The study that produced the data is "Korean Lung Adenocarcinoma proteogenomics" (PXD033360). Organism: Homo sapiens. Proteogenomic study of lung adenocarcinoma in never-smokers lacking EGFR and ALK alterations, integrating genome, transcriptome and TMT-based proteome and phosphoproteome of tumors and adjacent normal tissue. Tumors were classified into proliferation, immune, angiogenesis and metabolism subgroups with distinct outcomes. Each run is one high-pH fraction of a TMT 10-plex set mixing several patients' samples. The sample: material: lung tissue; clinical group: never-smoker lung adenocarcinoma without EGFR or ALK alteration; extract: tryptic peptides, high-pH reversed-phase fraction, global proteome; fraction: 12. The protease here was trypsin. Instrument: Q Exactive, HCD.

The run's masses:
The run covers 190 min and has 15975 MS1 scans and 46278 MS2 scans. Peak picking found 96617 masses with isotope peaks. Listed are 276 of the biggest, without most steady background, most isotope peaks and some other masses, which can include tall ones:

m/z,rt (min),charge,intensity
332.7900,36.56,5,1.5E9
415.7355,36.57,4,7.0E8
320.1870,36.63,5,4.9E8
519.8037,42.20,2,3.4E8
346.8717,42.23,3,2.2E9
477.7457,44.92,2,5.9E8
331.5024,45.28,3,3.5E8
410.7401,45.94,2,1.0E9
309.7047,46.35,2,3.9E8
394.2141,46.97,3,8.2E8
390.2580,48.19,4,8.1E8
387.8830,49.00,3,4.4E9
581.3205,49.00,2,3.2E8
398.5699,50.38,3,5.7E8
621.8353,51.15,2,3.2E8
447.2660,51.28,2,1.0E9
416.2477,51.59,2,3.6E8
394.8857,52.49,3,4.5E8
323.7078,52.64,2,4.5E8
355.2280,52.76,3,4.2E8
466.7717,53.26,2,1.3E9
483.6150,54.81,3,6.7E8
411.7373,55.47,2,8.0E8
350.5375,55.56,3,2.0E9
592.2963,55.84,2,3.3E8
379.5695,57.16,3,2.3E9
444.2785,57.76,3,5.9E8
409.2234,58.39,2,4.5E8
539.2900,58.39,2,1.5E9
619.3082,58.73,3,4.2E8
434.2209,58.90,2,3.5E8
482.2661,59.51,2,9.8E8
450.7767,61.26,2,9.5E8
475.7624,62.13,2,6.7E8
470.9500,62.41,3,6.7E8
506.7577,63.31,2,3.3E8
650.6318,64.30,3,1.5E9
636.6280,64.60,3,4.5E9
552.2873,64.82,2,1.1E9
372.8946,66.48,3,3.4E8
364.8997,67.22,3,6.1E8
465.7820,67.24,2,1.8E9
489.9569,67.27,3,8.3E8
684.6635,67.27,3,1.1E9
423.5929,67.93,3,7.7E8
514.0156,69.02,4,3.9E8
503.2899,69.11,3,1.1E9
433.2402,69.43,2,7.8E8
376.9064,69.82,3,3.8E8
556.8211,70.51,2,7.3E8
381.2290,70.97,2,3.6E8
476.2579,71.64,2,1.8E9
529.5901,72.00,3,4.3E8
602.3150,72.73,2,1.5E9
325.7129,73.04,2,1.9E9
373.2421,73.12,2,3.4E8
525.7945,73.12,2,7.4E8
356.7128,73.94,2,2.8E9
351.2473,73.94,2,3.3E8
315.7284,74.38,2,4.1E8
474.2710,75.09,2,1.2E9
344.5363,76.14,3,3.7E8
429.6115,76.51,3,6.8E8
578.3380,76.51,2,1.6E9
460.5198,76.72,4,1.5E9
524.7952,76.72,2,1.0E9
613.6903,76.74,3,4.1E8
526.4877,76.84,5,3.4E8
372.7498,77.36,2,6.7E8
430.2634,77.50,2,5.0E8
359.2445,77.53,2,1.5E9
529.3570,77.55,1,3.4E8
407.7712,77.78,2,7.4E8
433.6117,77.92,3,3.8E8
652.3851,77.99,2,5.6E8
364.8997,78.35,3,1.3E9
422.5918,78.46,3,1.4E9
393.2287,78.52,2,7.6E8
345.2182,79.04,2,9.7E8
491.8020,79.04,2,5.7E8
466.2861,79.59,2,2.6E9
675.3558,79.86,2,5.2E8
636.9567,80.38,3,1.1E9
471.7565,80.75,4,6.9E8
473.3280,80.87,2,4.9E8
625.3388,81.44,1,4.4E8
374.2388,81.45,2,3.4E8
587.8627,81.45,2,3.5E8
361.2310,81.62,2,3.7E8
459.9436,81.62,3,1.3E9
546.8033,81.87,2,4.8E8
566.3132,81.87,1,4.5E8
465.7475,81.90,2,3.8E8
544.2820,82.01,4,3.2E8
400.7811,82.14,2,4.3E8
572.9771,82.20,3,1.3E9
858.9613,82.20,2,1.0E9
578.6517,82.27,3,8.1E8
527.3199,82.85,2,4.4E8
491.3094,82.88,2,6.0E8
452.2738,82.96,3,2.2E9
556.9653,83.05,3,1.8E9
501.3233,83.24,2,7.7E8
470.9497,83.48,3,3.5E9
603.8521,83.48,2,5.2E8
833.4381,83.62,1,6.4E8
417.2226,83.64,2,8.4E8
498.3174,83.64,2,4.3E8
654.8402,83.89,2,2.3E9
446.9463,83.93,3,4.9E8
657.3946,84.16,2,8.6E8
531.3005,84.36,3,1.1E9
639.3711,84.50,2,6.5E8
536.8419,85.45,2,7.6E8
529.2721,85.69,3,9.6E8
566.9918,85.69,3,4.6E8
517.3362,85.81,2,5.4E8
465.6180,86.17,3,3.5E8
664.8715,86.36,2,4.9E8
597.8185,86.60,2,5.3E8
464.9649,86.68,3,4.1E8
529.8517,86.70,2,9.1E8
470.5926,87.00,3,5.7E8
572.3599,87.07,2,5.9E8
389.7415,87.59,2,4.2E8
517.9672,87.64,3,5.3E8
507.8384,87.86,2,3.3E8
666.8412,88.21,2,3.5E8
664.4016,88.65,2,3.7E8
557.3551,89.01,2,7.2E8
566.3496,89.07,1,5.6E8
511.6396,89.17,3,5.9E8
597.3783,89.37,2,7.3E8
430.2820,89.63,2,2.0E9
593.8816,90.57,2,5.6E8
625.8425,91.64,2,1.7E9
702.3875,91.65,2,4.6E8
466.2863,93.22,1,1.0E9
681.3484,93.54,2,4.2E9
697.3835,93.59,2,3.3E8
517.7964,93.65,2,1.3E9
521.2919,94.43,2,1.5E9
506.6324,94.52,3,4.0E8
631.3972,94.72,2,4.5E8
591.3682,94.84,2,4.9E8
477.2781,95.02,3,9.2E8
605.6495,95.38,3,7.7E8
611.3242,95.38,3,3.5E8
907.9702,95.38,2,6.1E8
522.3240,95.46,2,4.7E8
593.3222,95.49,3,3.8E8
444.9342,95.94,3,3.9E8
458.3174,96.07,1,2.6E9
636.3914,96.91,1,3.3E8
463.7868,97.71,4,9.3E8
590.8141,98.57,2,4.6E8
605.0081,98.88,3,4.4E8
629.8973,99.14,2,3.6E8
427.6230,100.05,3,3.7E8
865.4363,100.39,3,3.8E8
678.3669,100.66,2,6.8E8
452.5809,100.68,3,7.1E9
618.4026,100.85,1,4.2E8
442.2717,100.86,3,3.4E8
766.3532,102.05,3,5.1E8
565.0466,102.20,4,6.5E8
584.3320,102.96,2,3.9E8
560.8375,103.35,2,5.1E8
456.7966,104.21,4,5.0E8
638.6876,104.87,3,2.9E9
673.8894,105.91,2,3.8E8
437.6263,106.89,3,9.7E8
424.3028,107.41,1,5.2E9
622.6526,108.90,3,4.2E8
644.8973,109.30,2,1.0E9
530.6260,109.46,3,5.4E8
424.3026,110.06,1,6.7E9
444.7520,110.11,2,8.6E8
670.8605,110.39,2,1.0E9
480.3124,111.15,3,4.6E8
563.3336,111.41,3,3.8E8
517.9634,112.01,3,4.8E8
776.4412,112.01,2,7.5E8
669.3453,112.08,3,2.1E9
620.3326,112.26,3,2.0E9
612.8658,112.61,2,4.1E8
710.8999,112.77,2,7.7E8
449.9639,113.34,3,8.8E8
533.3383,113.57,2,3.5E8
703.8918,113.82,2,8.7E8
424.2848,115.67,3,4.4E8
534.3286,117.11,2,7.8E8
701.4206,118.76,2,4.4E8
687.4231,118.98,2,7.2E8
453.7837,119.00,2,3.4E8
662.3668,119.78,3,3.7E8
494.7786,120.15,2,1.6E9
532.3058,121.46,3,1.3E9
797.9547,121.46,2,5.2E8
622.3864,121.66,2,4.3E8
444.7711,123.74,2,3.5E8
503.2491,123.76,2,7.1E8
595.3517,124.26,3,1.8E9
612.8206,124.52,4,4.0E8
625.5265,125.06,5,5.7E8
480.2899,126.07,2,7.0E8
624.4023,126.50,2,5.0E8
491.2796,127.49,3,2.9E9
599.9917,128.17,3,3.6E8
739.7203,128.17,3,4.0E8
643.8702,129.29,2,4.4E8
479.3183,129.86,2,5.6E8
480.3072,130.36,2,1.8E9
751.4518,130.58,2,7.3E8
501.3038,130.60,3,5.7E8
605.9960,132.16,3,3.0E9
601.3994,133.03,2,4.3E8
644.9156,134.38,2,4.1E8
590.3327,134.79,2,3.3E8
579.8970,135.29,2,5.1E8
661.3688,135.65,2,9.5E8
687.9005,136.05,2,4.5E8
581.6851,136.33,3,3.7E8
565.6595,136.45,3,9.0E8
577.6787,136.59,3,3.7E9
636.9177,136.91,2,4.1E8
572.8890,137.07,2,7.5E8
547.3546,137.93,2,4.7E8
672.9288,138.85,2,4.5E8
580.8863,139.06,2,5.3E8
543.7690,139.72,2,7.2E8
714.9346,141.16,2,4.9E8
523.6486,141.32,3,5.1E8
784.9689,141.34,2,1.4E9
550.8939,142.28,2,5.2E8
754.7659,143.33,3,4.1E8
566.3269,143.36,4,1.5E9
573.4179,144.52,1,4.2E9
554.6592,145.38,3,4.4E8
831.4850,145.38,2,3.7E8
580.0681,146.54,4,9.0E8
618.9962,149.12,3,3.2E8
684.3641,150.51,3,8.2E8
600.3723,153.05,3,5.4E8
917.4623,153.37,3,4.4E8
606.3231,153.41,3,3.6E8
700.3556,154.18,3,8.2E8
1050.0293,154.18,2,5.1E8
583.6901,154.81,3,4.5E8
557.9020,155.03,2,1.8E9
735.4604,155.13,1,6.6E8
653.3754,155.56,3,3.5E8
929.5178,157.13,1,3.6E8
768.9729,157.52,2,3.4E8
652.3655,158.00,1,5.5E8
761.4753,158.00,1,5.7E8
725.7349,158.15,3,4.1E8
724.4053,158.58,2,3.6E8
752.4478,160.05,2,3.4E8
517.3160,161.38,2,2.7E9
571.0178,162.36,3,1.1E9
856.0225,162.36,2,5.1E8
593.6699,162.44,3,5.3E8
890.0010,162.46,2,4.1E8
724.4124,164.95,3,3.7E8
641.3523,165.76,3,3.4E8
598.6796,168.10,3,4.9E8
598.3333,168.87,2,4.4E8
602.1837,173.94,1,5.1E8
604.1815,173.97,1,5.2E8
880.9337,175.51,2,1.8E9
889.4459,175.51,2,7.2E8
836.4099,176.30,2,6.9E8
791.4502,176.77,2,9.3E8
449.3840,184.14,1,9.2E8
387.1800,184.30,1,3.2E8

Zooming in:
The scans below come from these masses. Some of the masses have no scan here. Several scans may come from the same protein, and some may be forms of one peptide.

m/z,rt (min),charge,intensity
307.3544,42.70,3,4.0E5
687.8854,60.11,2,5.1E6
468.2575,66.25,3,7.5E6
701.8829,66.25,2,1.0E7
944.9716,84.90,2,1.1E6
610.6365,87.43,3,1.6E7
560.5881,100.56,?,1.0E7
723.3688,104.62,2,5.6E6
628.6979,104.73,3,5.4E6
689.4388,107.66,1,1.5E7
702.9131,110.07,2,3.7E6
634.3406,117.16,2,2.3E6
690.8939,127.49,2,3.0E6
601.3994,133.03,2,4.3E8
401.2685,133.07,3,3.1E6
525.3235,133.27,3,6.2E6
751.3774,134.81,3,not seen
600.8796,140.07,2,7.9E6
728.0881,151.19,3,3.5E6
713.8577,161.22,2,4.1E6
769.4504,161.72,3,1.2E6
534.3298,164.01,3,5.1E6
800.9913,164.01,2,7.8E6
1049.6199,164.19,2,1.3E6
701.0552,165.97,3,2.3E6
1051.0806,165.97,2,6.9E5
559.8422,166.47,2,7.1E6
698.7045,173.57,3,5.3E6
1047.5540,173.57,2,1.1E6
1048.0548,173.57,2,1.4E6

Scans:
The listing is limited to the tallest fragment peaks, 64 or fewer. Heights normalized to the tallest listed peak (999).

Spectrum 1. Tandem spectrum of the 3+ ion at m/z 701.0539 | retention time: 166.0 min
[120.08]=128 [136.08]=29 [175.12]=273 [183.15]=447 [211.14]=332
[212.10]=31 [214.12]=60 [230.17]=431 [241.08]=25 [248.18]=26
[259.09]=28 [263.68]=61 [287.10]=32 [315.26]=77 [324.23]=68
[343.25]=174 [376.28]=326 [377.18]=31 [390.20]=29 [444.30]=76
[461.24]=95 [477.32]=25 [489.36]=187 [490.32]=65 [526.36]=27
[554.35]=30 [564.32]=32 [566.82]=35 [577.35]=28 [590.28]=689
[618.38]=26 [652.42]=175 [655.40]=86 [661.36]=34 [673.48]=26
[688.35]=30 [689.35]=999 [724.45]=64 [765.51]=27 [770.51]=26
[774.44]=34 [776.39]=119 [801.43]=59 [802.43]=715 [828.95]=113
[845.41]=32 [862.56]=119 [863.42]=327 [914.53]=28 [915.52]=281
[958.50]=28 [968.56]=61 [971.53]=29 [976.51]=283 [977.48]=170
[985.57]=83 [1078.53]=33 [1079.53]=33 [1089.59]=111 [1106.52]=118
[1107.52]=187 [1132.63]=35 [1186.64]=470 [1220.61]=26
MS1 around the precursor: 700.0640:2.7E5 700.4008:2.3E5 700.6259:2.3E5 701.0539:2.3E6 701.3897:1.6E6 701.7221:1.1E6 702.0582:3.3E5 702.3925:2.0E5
Best match: (tmt)-C(cam)AEVIIPLLSSVNVSDR
ID confidence: firm, 98%
Also possible: none close
Matched peaks: b4 (689.35), b5 (802.43), b3 (590.28), y11 (1186.64), IP-CO internal (183.15), cleaved tag (230.17), IP internal (211.14), y8 (863.42), y9 (976.51), b6 (915.52), y1 (175.12), y7 (776.39), y10 (1089.59), b2 (461.24), IIP internal (324.23), VN internal (214.12), a5 (774.44), a4 (661.36), y8-H2O (845.41), y3 (377.18), b1 (390.20), y9-H2O (958.50)

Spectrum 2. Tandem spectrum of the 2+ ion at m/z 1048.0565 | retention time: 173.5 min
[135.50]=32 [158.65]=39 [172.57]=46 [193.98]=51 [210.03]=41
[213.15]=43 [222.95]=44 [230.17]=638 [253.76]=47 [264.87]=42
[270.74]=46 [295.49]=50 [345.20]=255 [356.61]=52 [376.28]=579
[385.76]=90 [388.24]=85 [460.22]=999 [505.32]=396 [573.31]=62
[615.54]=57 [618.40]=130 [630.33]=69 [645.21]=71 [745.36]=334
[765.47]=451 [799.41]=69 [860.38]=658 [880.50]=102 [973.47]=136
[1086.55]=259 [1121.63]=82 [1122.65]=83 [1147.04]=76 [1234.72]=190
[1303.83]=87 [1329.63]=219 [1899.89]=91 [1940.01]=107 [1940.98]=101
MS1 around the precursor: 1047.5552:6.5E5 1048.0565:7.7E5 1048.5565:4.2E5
Best match: (tmt)-DDLGDDLLQDFIEK(tmt) at M+1
ID confidence: firm, 99%
Also possible: none close
Matched peaks: b2 (460.22), b6 (860.38), cleaved tag (230.17), y1 (376.28), y4 (765.47), y2 (505.32), b5 (745.36), b8 (1086.55), b1 (345.20), b10 (1329.63), y8 (1234.72), b7 (973.47), y3 (618.40), y5 (880.50), y7 (1121.63), b4 (630.33), b3 (573.31)

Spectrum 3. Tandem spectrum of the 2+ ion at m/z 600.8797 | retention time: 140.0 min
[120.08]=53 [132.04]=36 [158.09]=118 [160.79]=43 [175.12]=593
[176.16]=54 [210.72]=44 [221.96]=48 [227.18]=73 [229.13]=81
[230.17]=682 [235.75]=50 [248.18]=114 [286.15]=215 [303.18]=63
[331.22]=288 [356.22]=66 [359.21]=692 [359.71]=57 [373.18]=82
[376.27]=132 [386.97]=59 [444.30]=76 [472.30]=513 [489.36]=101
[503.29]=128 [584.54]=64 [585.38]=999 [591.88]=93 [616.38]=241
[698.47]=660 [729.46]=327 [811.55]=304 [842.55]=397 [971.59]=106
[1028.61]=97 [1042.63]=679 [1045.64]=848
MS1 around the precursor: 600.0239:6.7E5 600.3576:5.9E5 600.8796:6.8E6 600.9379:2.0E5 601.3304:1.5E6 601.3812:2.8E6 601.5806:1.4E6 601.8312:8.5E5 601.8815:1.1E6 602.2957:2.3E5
Best match: (tmt)-ELLILSGAR
ID confidence: firm, 99%
Also possible: none close
Matched peaks: b3 (585.38), b1 (359.21), cleaved tag (230.17), b4 (698.47), y1 (175.12), b2 (472.30), y8 (842.55), y7 (729.46), b5 (811.55), a1 (331.22), y6 (616.38), y3-NH3 (286.15), y5 (503.29), y1-NH3 (158.09), precursor-H2O^2 (591.88), y4-NH3 (373.18), y2-NH3 (229.13), a2 (444.30), LL internal (227.18), y3 (303.18)

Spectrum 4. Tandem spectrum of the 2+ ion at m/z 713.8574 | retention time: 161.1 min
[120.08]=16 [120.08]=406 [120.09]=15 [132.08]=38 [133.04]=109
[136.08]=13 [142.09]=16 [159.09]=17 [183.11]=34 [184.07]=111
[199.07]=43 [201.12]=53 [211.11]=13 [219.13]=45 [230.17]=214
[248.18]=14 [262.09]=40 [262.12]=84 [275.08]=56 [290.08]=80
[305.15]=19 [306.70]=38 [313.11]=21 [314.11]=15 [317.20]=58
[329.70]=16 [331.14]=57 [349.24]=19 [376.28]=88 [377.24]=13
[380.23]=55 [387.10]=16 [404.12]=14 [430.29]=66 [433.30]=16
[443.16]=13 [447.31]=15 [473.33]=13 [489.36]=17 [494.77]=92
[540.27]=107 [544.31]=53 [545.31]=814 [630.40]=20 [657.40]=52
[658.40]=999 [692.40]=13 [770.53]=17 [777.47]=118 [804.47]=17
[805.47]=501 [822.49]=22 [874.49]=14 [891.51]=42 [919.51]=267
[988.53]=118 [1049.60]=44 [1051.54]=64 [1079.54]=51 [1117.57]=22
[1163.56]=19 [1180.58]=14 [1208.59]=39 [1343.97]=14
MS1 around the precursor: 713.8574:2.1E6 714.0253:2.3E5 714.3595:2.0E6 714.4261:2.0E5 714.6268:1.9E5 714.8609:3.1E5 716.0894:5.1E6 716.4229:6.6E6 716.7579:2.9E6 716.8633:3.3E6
Best match: (tmt)-SLDLFNC(cam)EVT
ID confidence: firm, 99%
Also possible: none close
Matched peaks: b4 (658.40), b3 (545.31), b5 (805.47), immonium F (120.08), b6 (919.51), cleaved tag (230.17), a5 (777.47), immonium C(cam) (133.04), FN internal (262.12), C(cam)E internal (290.08), b2 (430.29), a7 (1051.54), b1 (317.20), NC(cam) internal (275.08), y2-H2O (201.12), b7 (1079.54), y2 (219.13), a6 (891.51), C(cam)E-CO internal (262.09), b8 (1208.59), a4 (630.40), a8 (1180.58), NC(cam)E internal (404.12)

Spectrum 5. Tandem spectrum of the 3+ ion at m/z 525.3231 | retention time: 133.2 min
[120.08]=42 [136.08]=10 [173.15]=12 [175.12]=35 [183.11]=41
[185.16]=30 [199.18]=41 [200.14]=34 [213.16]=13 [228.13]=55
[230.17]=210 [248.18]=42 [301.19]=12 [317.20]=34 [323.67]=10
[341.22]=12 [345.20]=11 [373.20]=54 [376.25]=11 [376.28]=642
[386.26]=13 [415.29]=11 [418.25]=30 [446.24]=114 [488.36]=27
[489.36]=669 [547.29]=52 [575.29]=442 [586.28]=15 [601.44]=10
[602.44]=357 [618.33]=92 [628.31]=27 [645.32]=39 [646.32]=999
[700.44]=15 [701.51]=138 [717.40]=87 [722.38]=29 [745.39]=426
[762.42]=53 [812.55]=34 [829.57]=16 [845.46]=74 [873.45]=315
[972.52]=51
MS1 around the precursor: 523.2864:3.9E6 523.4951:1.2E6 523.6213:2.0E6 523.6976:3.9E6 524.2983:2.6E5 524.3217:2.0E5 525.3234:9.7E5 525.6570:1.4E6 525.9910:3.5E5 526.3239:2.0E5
Best match: (tmt)-SEEAVQVLIK(tmt)
ID confidence: tentative, 55%
Also possible: (tmt)-SEEAVQVLLK(tmt) - tentative, 40%
I/L variants: identical fragment masses.
Matched peaks for the leading candidate: b4 (646.32), y2 (489.36), y1 (376.28), b3 (575.29), b5 (745.39), y3 (602.44), b6 (873.45), cleaved tag (230.17), y4 (701.51), b2 (446.24), a4 (618.33), a5 (717.40), a6 (845.46), VQ internal (228.13), a3 (547.29), b7 (972.52), VQ-CO internal (200.14), b1 (317.20), y5-NH3 (812.55), VL-CO internal (185.16), a2 (418.25), b4-H2O (628.31), y5 (829.57), VL internal (213.16), QVL internal (341.22), y5^2 (415.29)

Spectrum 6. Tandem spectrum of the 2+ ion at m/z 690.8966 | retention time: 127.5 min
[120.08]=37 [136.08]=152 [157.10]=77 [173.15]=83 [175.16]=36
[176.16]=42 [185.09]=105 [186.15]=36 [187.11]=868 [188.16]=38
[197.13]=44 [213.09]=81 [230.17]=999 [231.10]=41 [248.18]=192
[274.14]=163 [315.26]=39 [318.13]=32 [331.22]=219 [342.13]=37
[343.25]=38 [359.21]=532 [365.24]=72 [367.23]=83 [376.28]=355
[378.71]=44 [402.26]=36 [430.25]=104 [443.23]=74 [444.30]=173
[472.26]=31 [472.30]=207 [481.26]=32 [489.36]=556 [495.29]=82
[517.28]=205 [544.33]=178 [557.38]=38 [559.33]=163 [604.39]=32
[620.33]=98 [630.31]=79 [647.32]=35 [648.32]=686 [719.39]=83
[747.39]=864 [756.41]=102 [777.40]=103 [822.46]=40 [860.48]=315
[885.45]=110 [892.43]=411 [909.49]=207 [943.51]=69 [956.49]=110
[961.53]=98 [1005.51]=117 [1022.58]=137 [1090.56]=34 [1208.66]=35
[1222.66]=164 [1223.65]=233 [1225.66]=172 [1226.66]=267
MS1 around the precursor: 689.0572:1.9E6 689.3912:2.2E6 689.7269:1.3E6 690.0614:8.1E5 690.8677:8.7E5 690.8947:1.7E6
Best match: (tmt)-EISMSDLK(tmt)
ID confidence: firm, 99%
Also possible: none close
Matched peaks: cleaved tag (230.17), y2 (489.36), b1 (359.21), b6 (892.43), y1 (376.28), a1 (331.22), y6 (909.49), b2 (472.30), a2 (444.30), b3 (559.33), y7 (1022.58), b7 (1005.51), b5 (777.40), y5 (822.46), y3 (604.39)

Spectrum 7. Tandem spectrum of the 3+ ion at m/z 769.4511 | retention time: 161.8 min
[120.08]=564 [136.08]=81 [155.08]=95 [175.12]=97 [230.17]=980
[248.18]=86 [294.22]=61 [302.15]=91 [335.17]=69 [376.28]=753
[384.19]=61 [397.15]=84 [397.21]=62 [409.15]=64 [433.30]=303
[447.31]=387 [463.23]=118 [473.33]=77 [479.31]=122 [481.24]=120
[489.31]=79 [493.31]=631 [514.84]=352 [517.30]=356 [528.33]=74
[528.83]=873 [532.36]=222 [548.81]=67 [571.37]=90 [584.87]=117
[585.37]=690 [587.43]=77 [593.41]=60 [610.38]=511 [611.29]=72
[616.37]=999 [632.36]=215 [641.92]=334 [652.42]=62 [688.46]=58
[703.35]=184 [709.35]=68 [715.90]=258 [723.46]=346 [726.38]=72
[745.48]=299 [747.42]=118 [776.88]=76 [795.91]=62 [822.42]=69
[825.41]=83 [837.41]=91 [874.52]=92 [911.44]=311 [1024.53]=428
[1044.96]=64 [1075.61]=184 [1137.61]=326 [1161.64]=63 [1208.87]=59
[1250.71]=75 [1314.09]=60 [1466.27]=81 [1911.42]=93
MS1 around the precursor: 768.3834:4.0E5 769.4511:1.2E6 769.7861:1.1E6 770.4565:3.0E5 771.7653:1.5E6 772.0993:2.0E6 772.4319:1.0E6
Best match: (tmt)-K(tmt)LGNNALLLNSVMSAFR
ID confidence: firm, 99%
Also possible: none close
Matched peaks: cleaved tag (230.17), b6^2 (528.83), b7^2 (585.37), b5^2 (493.31), immonium F (120.08), y9 (1024.53), b8^2 (641.92), y10 (1137.61), y8 (911.44), y4-NH3 (463.23), y1 (175.12), b1 (587.43), y5 (611.29), b1^2 (294.22)

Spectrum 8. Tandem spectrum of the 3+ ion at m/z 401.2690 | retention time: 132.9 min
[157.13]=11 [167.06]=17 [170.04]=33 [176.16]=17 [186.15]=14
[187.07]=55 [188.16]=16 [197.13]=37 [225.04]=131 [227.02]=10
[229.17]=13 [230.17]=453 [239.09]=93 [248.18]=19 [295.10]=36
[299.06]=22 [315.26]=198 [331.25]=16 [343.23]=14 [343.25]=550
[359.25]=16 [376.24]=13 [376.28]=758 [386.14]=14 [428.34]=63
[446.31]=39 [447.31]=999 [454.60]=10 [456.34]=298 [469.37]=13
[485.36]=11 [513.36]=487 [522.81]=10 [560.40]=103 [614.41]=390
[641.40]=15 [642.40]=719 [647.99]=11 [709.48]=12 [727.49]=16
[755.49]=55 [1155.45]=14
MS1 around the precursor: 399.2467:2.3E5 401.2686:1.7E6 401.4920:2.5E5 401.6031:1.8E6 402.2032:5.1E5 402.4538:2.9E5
Best match: (tmt)-LIGELAK(tmt)
ID confidence: firm, 99%
Also possible: none close
Matched peaks: y2 (447.31), y1 (376.28), b4 (642.40), b1 (343.25), b3 (513.36), cleaved tag (230.17), a4 (614.41), b2 (456.34), a1 (315.26), y3 (560.40), a2 (428.34), GE internal (187.07), b5 (755.49), a5 (727.49), y1-NH3 (359.25), a3 (485.36)

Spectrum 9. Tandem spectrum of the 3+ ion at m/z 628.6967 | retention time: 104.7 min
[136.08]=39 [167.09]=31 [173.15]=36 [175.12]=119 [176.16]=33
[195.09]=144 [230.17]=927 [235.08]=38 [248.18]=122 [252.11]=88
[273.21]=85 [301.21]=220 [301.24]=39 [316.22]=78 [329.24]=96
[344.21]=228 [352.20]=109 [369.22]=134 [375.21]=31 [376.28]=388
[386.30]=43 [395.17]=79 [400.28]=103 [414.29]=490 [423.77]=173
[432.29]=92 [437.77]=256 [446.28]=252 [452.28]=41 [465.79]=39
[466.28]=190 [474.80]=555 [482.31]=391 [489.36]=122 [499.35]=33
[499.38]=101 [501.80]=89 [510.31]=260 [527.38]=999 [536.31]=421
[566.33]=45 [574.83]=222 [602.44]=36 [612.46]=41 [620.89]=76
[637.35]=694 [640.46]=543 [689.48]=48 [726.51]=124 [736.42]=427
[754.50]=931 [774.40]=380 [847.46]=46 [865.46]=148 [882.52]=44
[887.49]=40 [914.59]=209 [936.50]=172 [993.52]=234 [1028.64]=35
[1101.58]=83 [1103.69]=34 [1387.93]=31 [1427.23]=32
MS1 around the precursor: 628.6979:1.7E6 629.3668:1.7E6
Best match: (tmt)-ALLINHGAEVTC(cam)K(tmt)
ID confidence: firm, 99%
Also possible: none close
Matched peaks: b3 (527.38), b5 (754.50), cleaved tag (230.17), y3 (637.35), b7^2 (474.80), b4 (640.46), b2 (414.29), y4 (736.42), y2 (536.31), y1 (376.28), b8^2 (510.31), b6-NH3^2 (437.77), b6^2 (446.28), y7 (993.52), b9^2 (574.83), b1 (301.21), b7-NH3^2 (466.28), y6 (936.50), y5 (865.46), HG internal (195.09), a5 (726.51), a3 (499.38), b8-NH3^2 (501.80), NH internal (252.11), a1 (273.21), HGAE internal (395.17), y5-H2O (847.46), b9-NH3^2 (566.33), a2 (386.30), a4 (612.46), b7-H2O^2 (465.79), HG-CO internal (167.09)

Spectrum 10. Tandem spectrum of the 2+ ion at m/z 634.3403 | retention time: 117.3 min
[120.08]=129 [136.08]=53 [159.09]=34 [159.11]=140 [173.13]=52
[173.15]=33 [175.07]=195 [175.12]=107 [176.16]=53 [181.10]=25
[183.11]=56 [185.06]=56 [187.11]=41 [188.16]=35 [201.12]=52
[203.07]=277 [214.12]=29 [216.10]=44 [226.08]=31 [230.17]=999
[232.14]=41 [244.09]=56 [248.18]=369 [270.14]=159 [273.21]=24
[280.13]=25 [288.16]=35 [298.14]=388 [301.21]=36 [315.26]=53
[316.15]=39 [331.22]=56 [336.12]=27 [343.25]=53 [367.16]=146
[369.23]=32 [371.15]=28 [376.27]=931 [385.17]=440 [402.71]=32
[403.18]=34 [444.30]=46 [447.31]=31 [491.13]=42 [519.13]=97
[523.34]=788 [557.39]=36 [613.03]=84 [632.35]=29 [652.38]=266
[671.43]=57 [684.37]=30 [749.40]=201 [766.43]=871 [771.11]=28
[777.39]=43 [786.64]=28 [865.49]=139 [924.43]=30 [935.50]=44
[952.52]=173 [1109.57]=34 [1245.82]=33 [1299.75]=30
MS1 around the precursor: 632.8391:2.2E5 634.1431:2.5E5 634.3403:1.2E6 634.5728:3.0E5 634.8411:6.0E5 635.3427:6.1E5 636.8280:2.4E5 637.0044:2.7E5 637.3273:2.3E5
Best match: DSLSVNEFK(tmt)
ID confidence: firm, 99%
Also possible: none close
Matched peaks: cleaved tag (230.17), y1 (376.27), y4 (766.43), y2 (523.34), b4-H2O (385.17), b3-H2O (298.14), b2 (203.07), y3 (652.38), y4-NH3 (749.40), a2 (175.07), y6 (952.52), SV-CO internal (159.11), y5 (865.49), immonium F (120.08), b2-H2O (185.06), NE internal (244.09), SL-H2O internal (183.11), SL internal (201.12), SL-CO internal (173.13), y6-NH3 (935.50), NE-CO internal (216.10), SV internal (187.11), b3 (316.15), a3 (288.16), b4 (403.18), NE-H2O internal (226.08), VN internal (214.12)

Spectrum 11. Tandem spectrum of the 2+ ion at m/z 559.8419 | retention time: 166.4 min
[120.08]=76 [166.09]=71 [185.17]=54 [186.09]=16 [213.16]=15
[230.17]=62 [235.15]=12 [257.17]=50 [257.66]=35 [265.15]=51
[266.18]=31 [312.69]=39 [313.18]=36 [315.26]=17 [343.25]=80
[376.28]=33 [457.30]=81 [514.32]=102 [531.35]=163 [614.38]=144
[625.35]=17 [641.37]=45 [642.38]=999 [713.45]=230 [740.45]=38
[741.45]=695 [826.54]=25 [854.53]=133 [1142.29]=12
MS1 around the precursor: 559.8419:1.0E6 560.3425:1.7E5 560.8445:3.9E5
Best match: (tmt)-LNGQVLVF
ID confidence: firm, 99%
Also possible: none close
Matched peaks: b4 (642.38), b5 (741.45), a5 (713.45), a4 (614.38), b6 (854.53), b3 (514.32), b2 (457.30), b1 (343.25), immonium F (120.08), y1 (166.09), cleaved tag (230.17), VL-CO internal (185.17), y2 (265.15), a6 (826.54), b4-NH3 (625.35), a1 (315.26), GQ internal (186.09), VL internal (213.16)

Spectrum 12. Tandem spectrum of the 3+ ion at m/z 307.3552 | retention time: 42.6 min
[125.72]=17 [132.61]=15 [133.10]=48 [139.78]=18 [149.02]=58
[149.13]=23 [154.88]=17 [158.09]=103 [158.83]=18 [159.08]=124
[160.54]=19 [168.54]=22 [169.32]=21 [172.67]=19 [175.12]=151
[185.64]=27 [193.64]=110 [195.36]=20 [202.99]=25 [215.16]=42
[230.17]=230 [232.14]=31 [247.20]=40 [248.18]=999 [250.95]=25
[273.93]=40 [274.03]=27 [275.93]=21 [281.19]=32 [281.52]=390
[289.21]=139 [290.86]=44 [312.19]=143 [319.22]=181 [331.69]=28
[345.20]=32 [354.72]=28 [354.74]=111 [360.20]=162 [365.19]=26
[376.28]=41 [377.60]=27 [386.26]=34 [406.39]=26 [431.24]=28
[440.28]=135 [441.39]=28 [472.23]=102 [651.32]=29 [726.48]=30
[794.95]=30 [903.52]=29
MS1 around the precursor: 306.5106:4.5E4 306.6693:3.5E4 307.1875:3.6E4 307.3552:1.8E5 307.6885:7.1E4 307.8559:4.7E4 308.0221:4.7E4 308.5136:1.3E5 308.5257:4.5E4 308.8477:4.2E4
Best match: no reliable match

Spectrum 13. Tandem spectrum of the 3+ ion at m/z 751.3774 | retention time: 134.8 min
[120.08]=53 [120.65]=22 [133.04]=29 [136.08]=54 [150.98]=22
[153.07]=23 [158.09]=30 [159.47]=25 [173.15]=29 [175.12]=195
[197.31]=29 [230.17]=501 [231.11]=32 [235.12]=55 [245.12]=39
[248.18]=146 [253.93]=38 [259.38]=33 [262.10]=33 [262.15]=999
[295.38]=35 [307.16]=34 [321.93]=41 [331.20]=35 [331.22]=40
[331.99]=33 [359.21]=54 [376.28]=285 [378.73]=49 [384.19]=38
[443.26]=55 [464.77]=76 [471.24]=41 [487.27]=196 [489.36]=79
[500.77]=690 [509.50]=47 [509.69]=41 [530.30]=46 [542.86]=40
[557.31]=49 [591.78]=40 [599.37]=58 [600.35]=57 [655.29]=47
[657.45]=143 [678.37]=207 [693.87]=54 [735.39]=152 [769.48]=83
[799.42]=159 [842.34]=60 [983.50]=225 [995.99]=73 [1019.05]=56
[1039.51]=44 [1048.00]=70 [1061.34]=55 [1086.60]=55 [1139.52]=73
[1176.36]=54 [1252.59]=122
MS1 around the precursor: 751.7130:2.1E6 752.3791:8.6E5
Best match: (tmt)-EQIREDILENQFMDSR
ID confidence: firm, 99%
Also possible: none close
Matched peaks: y2 (262.15), b6^2 (500.77), cleaved tag (230.17), b6-NH3 (983.50), b9^2 (678.37), b2 (487.27), y1 (175.12), b11^2 (799.42), b10^2 (735.39), y10 (1252.59), y9 (1139.52), b14^2 (995.99), b3 (600.35), b5^2 (443.26), b1 (359.21), immonium F (120.08), b7^2 (557.31), b4^2 (378.73), y5 (655.29), b15^2 (1039.51), EDIL internal (471.24), a1 (331.22), y2-NH3 (245.12), y1-NH3 (158.09)

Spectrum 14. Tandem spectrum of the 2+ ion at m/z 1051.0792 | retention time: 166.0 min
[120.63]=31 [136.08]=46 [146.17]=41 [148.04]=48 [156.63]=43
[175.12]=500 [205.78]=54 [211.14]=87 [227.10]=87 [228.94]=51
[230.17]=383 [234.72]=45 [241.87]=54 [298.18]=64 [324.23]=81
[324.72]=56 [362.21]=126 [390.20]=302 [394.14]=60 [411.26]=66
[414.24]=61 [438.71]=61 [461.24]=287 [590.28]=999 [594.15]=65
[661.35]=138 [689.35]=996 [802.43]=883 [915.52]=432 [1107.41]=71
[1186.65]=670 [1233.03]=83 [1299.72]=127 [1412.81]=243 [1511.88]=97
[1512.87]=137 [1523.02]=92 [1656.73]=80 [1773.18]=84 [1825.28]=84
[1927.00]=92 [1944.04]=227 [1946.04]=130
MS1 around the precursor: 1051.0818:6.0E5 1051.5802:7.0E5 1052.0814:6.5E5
The same neutral mass as scan 1, at another charge and at about the same time. The peaks in common include scan 1's b1, b2, b3, b4, b5, b6, y1 and y11.
Best match: (tmt)-C(cam)AEVIIPLLSSVNVSDR
ID confidence: firm, 99%
Also possible: none close
Matched peaks: b3 (590.28), b4 (689.35), b5 (802.43), y11 (1186.65), y1 (175.12), b6 (915.52), cleaved tag (230.17), b1 (390.20), b2 (461.24), b11 (1412.81), a4 (661.35), y12 (1299.72), a1 (362.21), b12 (1511.88), IP internal (211.14), IIP internal (324.23), PLLS internal (411.26)

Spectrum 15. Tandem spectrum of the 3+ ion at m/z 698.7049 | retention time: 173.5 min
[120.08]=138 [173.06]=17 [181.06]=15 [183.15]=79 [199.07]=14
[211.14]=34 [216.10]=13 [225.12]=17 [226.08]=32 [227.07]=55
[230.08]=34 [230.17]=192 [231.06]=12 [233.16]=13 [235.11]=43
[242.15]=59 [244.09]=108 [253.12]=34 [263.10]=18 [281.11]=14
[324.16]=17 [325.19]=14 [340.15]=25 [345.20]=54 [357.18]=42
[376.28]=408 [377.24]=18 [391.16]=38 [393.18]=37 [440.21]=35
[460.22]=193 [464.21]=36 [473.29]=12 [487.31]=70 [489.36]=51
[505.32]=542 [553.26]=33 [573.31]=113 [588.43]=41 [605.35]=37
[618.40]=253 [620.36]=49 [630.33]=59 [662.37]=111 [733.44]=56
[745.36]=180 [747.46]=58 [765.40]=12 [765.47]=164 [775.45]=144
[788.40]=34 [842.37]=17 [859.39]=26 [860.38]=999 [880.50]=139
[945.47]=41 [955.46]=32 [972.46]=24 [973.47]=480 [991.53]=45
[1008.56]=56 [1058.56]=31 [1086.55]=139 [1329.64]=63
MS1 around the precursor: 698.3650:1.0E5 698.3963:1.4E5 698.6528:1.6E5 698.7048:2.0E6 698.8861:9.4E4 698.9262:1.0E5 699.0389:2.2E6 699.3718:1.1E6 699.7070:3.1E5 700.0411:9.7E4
Best match: (tmt)-DDLGDDLLQDFIEK(tmt)
ID confidence: firm, 99%
Also possible: none close
Matched peaks: b6 (860.38), y2 (505.32), b7 (973.47), y1 (376.28), y3 (618.40), b2 (460.22), cleaved tag (230.17), b5 (745.36), y4 (765.47), b8 (1086.55), y5 (880.50), immonium F (120.08), b3 (573.31), QD internal (244.09), y2-H2O (487.31), b10 (1329.64), LQ internal (242.15), b4 (630.33), y4-H2O (747.46), y6 (1008.56), b1 (345.20), y6-NH3 (991.53), DF-CO internal (235.11), LQD internal (357.18), a7 (945.47), QDF internal (391.16), b7-H2O (955.46), a8 (1058.56), DF internal (263.10), GD internal (173.06), b6-H2O (842.37), QD-CO internal (216.10), DD internal (231.06)

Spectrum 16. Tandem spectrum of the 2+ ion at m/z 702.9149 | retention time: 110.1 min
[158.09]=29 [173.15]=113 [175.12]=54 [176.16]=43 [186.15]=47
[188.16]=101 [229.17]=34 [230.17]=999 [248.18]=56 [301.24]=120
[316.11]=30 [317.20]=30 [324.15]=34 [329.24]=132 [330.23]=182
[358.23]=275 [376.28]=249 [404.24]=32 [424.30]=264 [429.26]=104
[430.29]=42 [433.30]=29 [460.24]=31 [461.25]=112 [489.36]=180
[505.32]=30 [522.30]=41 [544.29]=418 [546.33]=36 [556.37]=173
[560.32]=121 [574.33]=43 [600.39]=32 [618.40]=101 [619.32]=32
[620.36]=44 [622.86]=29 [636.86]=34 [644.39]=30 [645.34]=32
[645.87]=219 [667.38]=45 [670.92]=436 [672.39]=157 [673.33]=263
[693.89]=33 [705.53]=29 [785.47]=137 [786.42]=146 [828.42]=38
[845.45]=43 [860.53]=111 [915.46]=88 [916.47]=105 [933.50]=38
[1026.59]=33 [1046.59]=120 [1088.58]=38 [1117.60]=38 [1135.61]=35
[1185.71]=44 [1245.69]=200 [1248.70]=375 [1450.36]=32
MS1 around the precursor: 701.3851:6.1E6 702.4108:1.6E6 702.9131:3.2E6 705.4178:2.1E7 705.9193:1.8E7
Best match: (tmt)-QADELLEK(tmt) at M+1
ID confidence: firm, 99%
Also possible: none close
Matched peaks: cleaved tag (230.17), b3 (544.29), b1 (358.23), b4 (673.33), y1 (376.28), a1 (330.23), b5 (786.42), y7 (1046.59), y5 (860.53), b2 (429.26), y3 (618.40), precursor-NH3^2 (693.89), a4 (645.34), y3-H2O (600.39), ADE internal (316.11), y2 (505.32)

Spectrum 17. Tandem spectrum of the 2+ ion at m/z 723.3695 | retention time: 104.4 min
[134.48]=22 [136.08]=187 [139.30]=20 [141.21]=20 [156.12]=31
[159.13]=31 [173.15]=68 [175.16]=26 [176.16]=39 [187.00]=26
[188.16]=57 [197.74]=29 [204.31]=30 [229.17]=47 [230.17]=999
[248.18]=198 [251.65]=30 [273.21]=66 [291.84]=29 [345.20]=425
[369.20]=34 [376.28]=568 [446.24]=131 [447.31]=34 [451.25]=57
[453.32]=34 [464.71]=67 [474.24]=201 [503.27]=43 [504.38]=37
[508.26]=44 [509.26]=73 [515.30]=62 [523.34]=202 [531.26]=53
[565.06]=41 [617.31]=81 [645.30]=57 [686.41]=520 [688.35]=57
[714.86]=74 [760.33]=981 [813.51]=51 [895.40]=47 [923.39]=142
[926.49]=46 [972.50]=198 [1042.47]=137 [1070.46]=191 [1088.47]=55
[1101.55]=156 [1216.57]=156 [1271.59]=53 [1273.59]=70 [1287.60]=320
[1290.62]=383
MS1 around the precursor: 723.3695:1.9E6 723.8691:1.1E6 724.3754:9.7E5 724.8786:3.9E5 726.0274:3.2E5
Best match: (tmt)-DEGNDYFK(tmt)
ID confidence: firm, 99%
Also possible: none close
Matched peaks: cleaved tag (230.17), b5 (760.33), y1 (376.28), y3 (686.41), b1 (345.20), y2 (523.34), b2 (474.24), y6 (972.50), b7 (1070.46), immonium Y (136.08), y7 (1101.55), b6 (923.39), a7 (1042.47), a2 (446.24), a4 (617.31), precursor-NH3^2 (714.86), b4 (645.30), b3 (531.26), a6 (895.40), a3 (503.27)

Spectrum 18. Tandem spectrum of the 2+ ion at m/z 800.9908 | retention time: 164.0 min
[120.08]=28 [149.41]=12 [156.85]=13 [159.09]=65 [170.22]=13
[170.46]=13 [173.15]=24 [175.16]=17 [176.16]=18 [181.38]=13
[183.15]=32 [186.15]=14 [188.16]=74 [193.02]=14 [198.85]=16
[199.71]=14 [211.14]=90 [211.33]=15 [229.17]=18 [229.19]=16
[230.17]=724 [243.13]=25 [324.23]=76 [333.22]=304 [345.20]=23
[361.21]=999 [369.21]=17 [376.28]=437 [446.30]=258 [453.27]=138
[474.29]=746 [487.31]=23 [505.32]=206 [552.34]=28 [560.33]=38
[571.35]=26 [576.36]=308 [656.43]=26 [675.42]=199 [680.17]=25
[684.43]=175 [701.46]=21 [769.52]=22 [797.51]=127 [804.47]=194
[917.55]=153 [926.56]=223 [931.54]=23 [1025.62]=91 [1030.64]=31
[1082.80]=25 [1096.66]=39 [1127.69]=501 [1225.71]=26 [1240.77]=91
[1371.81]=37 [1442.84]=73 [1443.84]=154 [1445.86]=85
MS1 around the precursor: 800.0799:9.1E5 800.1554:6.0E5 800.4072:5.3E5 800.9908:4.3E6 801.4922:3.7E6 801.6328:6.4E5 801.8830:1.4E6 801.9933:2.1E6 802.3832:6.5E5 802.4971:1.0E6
Best match: (tmt)-MLPLLEVAEK(tmt)
ID confidence: firm, 99%
Also possible: none close
Matched peaks: b1 (361.21), b2 (474.29), cleaved tag (230.17), y8 (1127.69), y1 (376.28), y3 (576.36), a1 (333.22), a2 (446.30), b6 (926.56), y2 (505.32), y4 (675.42), y5 (804.47), b4 (684.43), y6 (917.55), PLLE internal (453.27), b5 (797.51), b7 (1025.62), y9 (1240.77), LP internal (211.14), LPL internal (324.23), b8 (1096.66), LP-CO internal (183.15), y7 (1030.64), PLLEV internal (552.34), b9 (1225.71), a4 (656.43), b3 (571.35), LE internal (243.13), y2-H2O (487.31), a5 (769.52)

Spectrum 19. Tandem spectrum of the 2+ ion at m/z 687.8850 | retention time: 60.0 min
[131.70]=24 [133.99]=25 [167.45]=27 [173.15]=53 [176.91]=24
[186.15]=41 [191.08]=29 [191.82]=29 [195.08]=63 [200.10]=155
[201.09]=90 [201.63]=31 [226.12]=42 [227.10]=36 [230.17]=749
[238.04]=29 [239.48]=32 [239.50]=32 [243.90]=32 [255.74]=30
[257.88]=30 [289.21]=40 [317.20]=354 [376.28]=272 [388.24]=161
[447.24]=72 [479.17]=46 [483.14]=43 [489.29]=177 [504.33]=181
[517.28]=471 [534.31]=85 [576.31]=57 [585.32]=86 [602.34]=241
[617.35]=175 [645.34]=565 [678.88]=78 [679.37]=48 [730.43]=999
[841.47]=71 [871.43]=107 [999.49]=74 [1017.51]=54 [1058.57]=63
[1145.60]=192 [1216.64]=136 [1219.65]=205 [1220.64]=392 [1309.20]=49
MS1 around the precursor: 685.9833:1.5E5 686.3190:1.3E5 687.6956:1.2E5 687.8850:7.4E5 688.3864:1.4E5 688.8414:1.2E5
Best match: (tmt)-SAEQPEQK(tmt)
ID confidence: firm, 99%
Also possible: none close
Matched peaks: y4 (730.43), cleaved tag (230.17), b4 (645.34), b3 (517.28), b1 (317.20), y1 (376.28), y2 (504.33), a3 (489.29), a4 (617.35), b2 (388.24), b6 (871.43), AE internal (201.09), precursor-H2O^2 (678.88), b7 (999.49), y5-NH3 (841.47), y7 (1058.57), precursor-NH3^2 (679.37), QP internal (226.12), a1 (289.21), PE internal (227.10)

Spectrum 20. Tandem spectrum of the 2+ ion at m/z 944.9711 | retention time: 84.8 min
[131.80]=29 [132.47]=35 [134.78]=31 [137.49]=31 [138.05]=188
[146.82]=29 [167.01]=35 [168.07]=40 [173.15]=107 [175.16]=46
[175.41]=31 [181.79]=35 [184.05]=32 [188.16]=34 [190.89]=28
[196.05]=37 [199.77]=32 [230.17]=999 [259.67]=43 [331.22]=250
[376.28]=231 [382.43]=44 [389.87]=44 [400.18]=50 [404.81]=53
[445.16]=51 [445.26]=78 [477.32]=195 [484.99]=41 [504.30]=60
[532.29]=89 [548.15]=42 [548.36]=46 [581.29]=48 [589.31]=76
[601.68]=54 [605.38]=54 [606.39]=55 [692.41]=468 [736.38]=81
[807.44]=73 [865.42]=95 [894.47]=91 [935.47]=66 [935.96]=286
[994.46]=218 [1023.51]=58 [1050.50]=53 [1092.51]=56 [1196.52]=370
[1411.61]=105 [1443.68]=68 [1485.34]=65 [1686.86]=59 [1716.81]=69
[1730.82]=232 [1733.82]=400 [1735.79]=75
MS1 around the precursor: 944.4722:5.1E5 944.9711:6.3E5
Best match: (tmt)-TNSGFEESDSGATK(tmt) at M+1
ID confidence: firm, 99%
Also possible: none close
Matched peaks: cleaved tag (230.17), y5 (692.41), b9 (1196.52), precursor-NH3^2 (935.96), b1 (331.22), y1 (376.28), b7 (994.46), y2 (477.32), b12 (1411.61), b6 (865.42), y7 (894.47), b3 (532.29), b5 (736.38), b2 (445.26), b4 (589.31), y6 (807.44), y12 (1443.68), precursor-H2O^2 (935.47), a3 (504.30), y8 (1023.51), y4 iso1 (606.39), y4 (605.38), y3 (548.36)

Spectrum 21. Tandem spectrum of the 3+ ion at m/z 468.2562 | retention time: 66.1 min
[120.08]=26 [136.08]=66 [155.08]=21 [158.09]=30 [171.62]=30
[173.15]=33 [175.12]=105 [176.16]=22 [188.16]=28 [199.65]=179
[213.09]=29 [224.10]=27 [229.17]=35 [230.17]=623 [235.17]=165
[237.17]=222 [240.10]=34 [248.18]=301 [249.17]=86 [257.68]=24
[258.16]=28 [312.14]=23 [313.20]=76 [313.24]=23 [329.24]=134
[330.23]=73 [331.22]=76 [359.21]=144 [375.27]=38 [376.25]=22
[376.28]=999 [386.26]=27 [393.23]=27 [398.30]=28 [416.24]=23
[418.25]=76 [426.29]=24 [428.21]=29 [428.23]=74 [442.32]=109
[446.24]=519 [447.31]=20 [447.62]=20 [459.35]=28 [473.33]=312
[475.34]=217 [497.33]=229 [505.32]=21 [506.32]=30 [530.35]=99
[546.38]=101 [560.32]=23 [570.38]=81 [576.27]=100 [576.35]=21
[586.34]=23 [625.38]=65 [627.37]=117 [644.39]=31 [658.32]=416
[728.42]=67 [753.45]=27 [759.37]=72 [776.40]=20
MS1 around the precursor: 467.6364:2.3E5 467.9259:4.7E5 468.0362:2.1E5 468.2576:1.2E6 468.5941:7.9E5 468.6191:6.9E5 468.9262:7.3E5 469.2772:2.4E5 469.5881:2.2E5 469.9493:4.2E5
Best match: (tmt)-ESPDTNGPK(tmt)
ID confidence: firm, 99%
Also possible: none close
Matched peaks: y1 (376.28), cleaved tag (230.17), b2 (446.24), b4 (658.32), y2 (473.33), y2^2 (237.17), b1 (359.21), y4-NH3 (627.37), y3 (530.35), a2 (418.25), a1 (331.22), b2-H2O (428.23), b5 (759.37), y5-NH3 (728.42), y4 (644.39), PD internal (213.09), GP internal (155.08)

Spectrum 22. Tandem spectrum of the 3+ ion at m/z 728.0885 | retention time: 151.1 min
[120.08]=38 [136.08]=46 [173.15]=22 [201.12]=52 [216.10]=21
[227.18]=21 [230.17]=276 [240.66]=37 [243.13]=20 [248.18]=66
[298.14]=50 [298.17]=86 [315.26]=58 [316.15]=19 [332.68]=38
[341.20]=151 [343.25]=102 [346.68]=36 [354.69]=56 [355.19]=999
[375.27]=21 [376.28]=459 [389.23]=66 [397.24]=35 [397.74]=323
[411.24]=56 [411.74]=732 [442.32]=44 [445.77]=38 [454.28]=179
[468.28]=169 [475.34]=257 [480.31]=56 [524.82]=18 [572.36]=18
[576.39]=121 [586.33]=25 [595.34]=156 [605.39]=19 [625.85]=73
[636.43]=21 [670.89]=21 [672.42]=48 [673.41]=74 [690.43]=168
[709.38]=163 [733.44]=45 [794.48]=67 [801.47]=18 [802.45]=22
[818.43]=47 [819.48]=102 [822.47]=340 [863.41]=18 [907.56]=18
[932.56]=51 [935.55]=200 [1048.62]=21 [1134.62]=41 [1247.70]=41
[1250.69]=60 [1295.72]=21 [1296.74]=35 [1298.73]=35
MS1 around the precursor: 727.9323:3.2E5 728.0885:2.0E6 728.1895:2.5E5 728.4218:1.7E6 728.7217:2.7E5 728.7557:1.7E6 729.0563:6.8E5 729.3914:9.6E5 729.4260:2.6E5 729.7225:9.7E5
Best match: (tmt)-LHDNLIISDLENTVK(tmt)
ID confidence: firm, 99%
Also possible: none close
Matched peaks: b4^2 (355.19), b5^2 (411.74), y1 (376.28), b5 (822.47), cleaved tag (230.17), y2 (475.34), b6 (935.55), b6^2 (468.28), y4 (690.43), b4 (709.38), b3 (595.34), y3 (576.39), b1 (343.25), y5 (819.48), b3^2 (298.17), y4-NH3 (673.41), b9^2 (625.85), a5 (794.48), b9 (1250.69), a1 (315.26), b2 (480.31), IS internal (201.12), y6 (932.56), ISD-H2O internal (298.14), y4-H2O (672.42), y8 (1134.62), y9 (1247.70), b2^2 (240.66), b4-NH3^2 (346.68), y5-NH3 (802.45), LI internal (227.18), NT internal (216.10), LE internal (243.13), ISD internal (316.15), a6 (907.56), b7^2 (524.82), y5-H2O (801.47)

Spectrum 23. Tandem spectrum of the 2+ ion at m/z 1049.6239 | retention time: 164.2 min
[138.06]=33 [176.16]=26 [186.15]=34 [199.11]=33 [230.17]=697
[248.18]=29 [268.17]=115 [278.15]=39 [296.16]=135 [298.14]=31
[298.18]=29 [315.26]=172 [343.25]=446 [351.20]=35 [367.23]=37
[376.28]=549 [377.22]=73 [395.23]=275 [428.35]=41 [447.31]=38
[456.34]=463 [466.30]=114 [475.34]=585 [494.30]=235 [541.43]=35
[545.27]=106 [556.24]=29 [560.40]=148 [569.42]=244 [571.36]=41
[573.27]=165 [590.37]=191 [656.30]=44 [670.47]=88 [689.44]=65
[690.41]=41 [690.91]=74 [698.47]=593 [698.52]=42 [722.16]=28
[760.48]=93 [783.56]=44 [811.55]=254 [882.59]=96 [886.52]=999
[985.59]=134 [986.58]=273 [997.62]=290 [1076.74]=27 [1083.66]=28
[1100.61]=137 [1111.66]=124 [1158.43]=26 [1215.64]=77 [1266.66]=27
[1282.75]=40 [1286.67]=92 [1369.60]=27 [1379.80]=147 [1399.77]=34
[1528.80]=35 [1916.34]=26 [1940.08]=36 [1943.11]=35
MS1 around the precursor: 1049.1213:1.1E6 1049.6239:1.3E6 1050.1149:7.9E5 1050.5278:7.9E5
Best match: (tmt)-LLLEIADNPEAVDVK(tmt) at M+1
ID confidence: good, 90%
Also possible: none close
Matched peaks: cleaved tag (230.17), b4 (698.47), y2 (475.34), y1 (376.28), b2 (456.34), b1 (343.25), b7 (997.62), y7 (986.58), b5 (811.55), b3 (569.42), y3 (590.37), a1 (315.26), y8 (1100.61), b8 (1111.66), b6 (882.59), y5 (760.48), y10 (1286.67), a4 (670.47), y9 (1215.64), y4 (689.44), a5 (783.56), a2 (428.35), a3 (541.43), y12 (1528.80), y11 (1399.77), PEA internal (298.14), a8 (1083.66)

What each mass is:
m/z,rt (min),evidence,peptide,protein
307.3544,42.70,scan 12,no label,-
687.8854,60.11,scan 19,(tmt)-SAEQPEQK(tmt),AKAP12
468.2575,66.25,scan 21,(tmt)-ESPDTNGPK(tmt),AKAP12
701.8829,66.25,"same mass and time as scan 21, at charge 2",(tmt)-ESPDTNGPK(tmt),AKAP12
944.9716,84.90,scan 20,(tmt)-TNSGFEESDSGATK(tmt) at M+1,ANKRD44
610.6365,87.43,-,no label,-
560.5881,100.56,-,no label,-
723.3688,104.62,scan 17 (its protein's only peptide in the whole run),(tmt)-DEGNDYFK(tmt),TTC4 (rests on one peptide)
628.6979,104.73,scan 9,(tmt)-ALLINHGAEVTC(cam)K(tmt),ANKRD44
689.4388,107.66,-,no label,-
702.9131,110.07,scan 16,(tmt)-QADELLEK(tmt) at M+1,GIMAP8
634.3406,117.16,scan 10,DSLSVNEFK(tmt),S100A13
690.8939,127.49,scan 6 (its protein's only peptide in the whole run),(tmt)-EISMSDLK(tmt),EXOC6 (rests on one peptide)
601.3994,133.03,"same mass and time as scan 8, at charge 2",(tmt)-LIGELAK(tmt),S100A13
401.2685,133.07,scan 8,(tmt)-LIGELAK(tmt),S100A13
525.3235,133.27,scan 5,(tmt)-SEEAVQVLIK(tmt) (I or L uncertain),ANKRD44 (or a close relative)
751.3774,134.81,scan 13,(tmt)-EQIREDILENQFMDSR,GSTM2
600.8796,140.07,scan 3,(tmt)-ELLILSGAR,ANKRD44 (or a close relative)
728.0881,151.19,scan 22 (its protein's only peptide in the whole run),(tmt)-LHDNLIISDLENTVK(tmt),SPECC1L (rests on one peptide)
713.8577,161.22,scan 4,(tmt)-SLDLFNC(cam)EVT,ANP32B (or a close relative)
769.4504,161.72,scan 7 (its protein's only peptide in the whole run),(tmt)-K(tmt)LGNNALLLNSVMSAFR,VPS35L (rests on one peptide)
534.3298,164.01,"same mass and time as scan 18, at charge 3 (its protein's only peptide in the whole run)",(tmt)-MLPLLEVAEK(tmt),OLFML3 (rests on one peptide)
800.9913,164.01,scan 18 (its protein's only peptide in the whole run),(tmt)-MLPLLEVAEK(tmt),OLFML3 (rests on one peptide)
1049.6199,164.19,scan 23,(tmt)-LLLEIADNPEAVDVK(tmt) at M+1,ANKRD44
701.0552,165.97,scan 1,(tmt)-C(cam)AEVIIPLLSSVNVSDR,ANKRD44
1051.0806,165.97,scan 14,(tmt)-C(cam)AEVIIPLLSSVNVSDR,ANKRD44
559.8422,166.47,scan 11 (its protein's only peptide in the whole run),(tmt)-LNGQVLVF,SF3A1 (rests on one peptide)
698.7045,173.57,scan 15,(tmt)-DDLGDDLLQDFIEK(tmt),GIMAP8
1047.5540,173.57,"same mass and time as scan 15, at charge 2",(tmt)-DDLGDDLLQDFIEK(tmt),GIMAP8
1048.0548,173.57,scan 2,(tmt)-DDLGDDLLQDFIEK(tmt) at M+1,GIMAP8

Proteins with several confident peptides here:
- Scans 1, 3, 5, 9, 14, 20 and 23: 6 peptides of Serine/threonine-protein phosphatase 6 regulatory ankyrin repeat subunit B (ANKRD44, Q8N8A2). These scans cover residues 58-66, 86-95, 122-138, 190-202, 555-568 and 652-666 of its 993 residues. 2 of the peptides could also come from a close relative.
- Scans 2, 15 and 16: 2 peptides of GTPase IMAP family member 8 (GIMAP8, Q8ND71). These scans cover residues 137-150 and 411-418 of its 665 residues.
- Scans 8 and 10: 2 peptides of Protein S100-A13 (S100A13, Q99584). These scans cover residues 31-39 and 79-85 of its 98 residues.
- Scans 19 and 21: 2 peptides of A-kinase anchor protein 12 (AKAP12, Q02952). These scans cover residues 868-875 and 1726-1734 of its 1782 residues.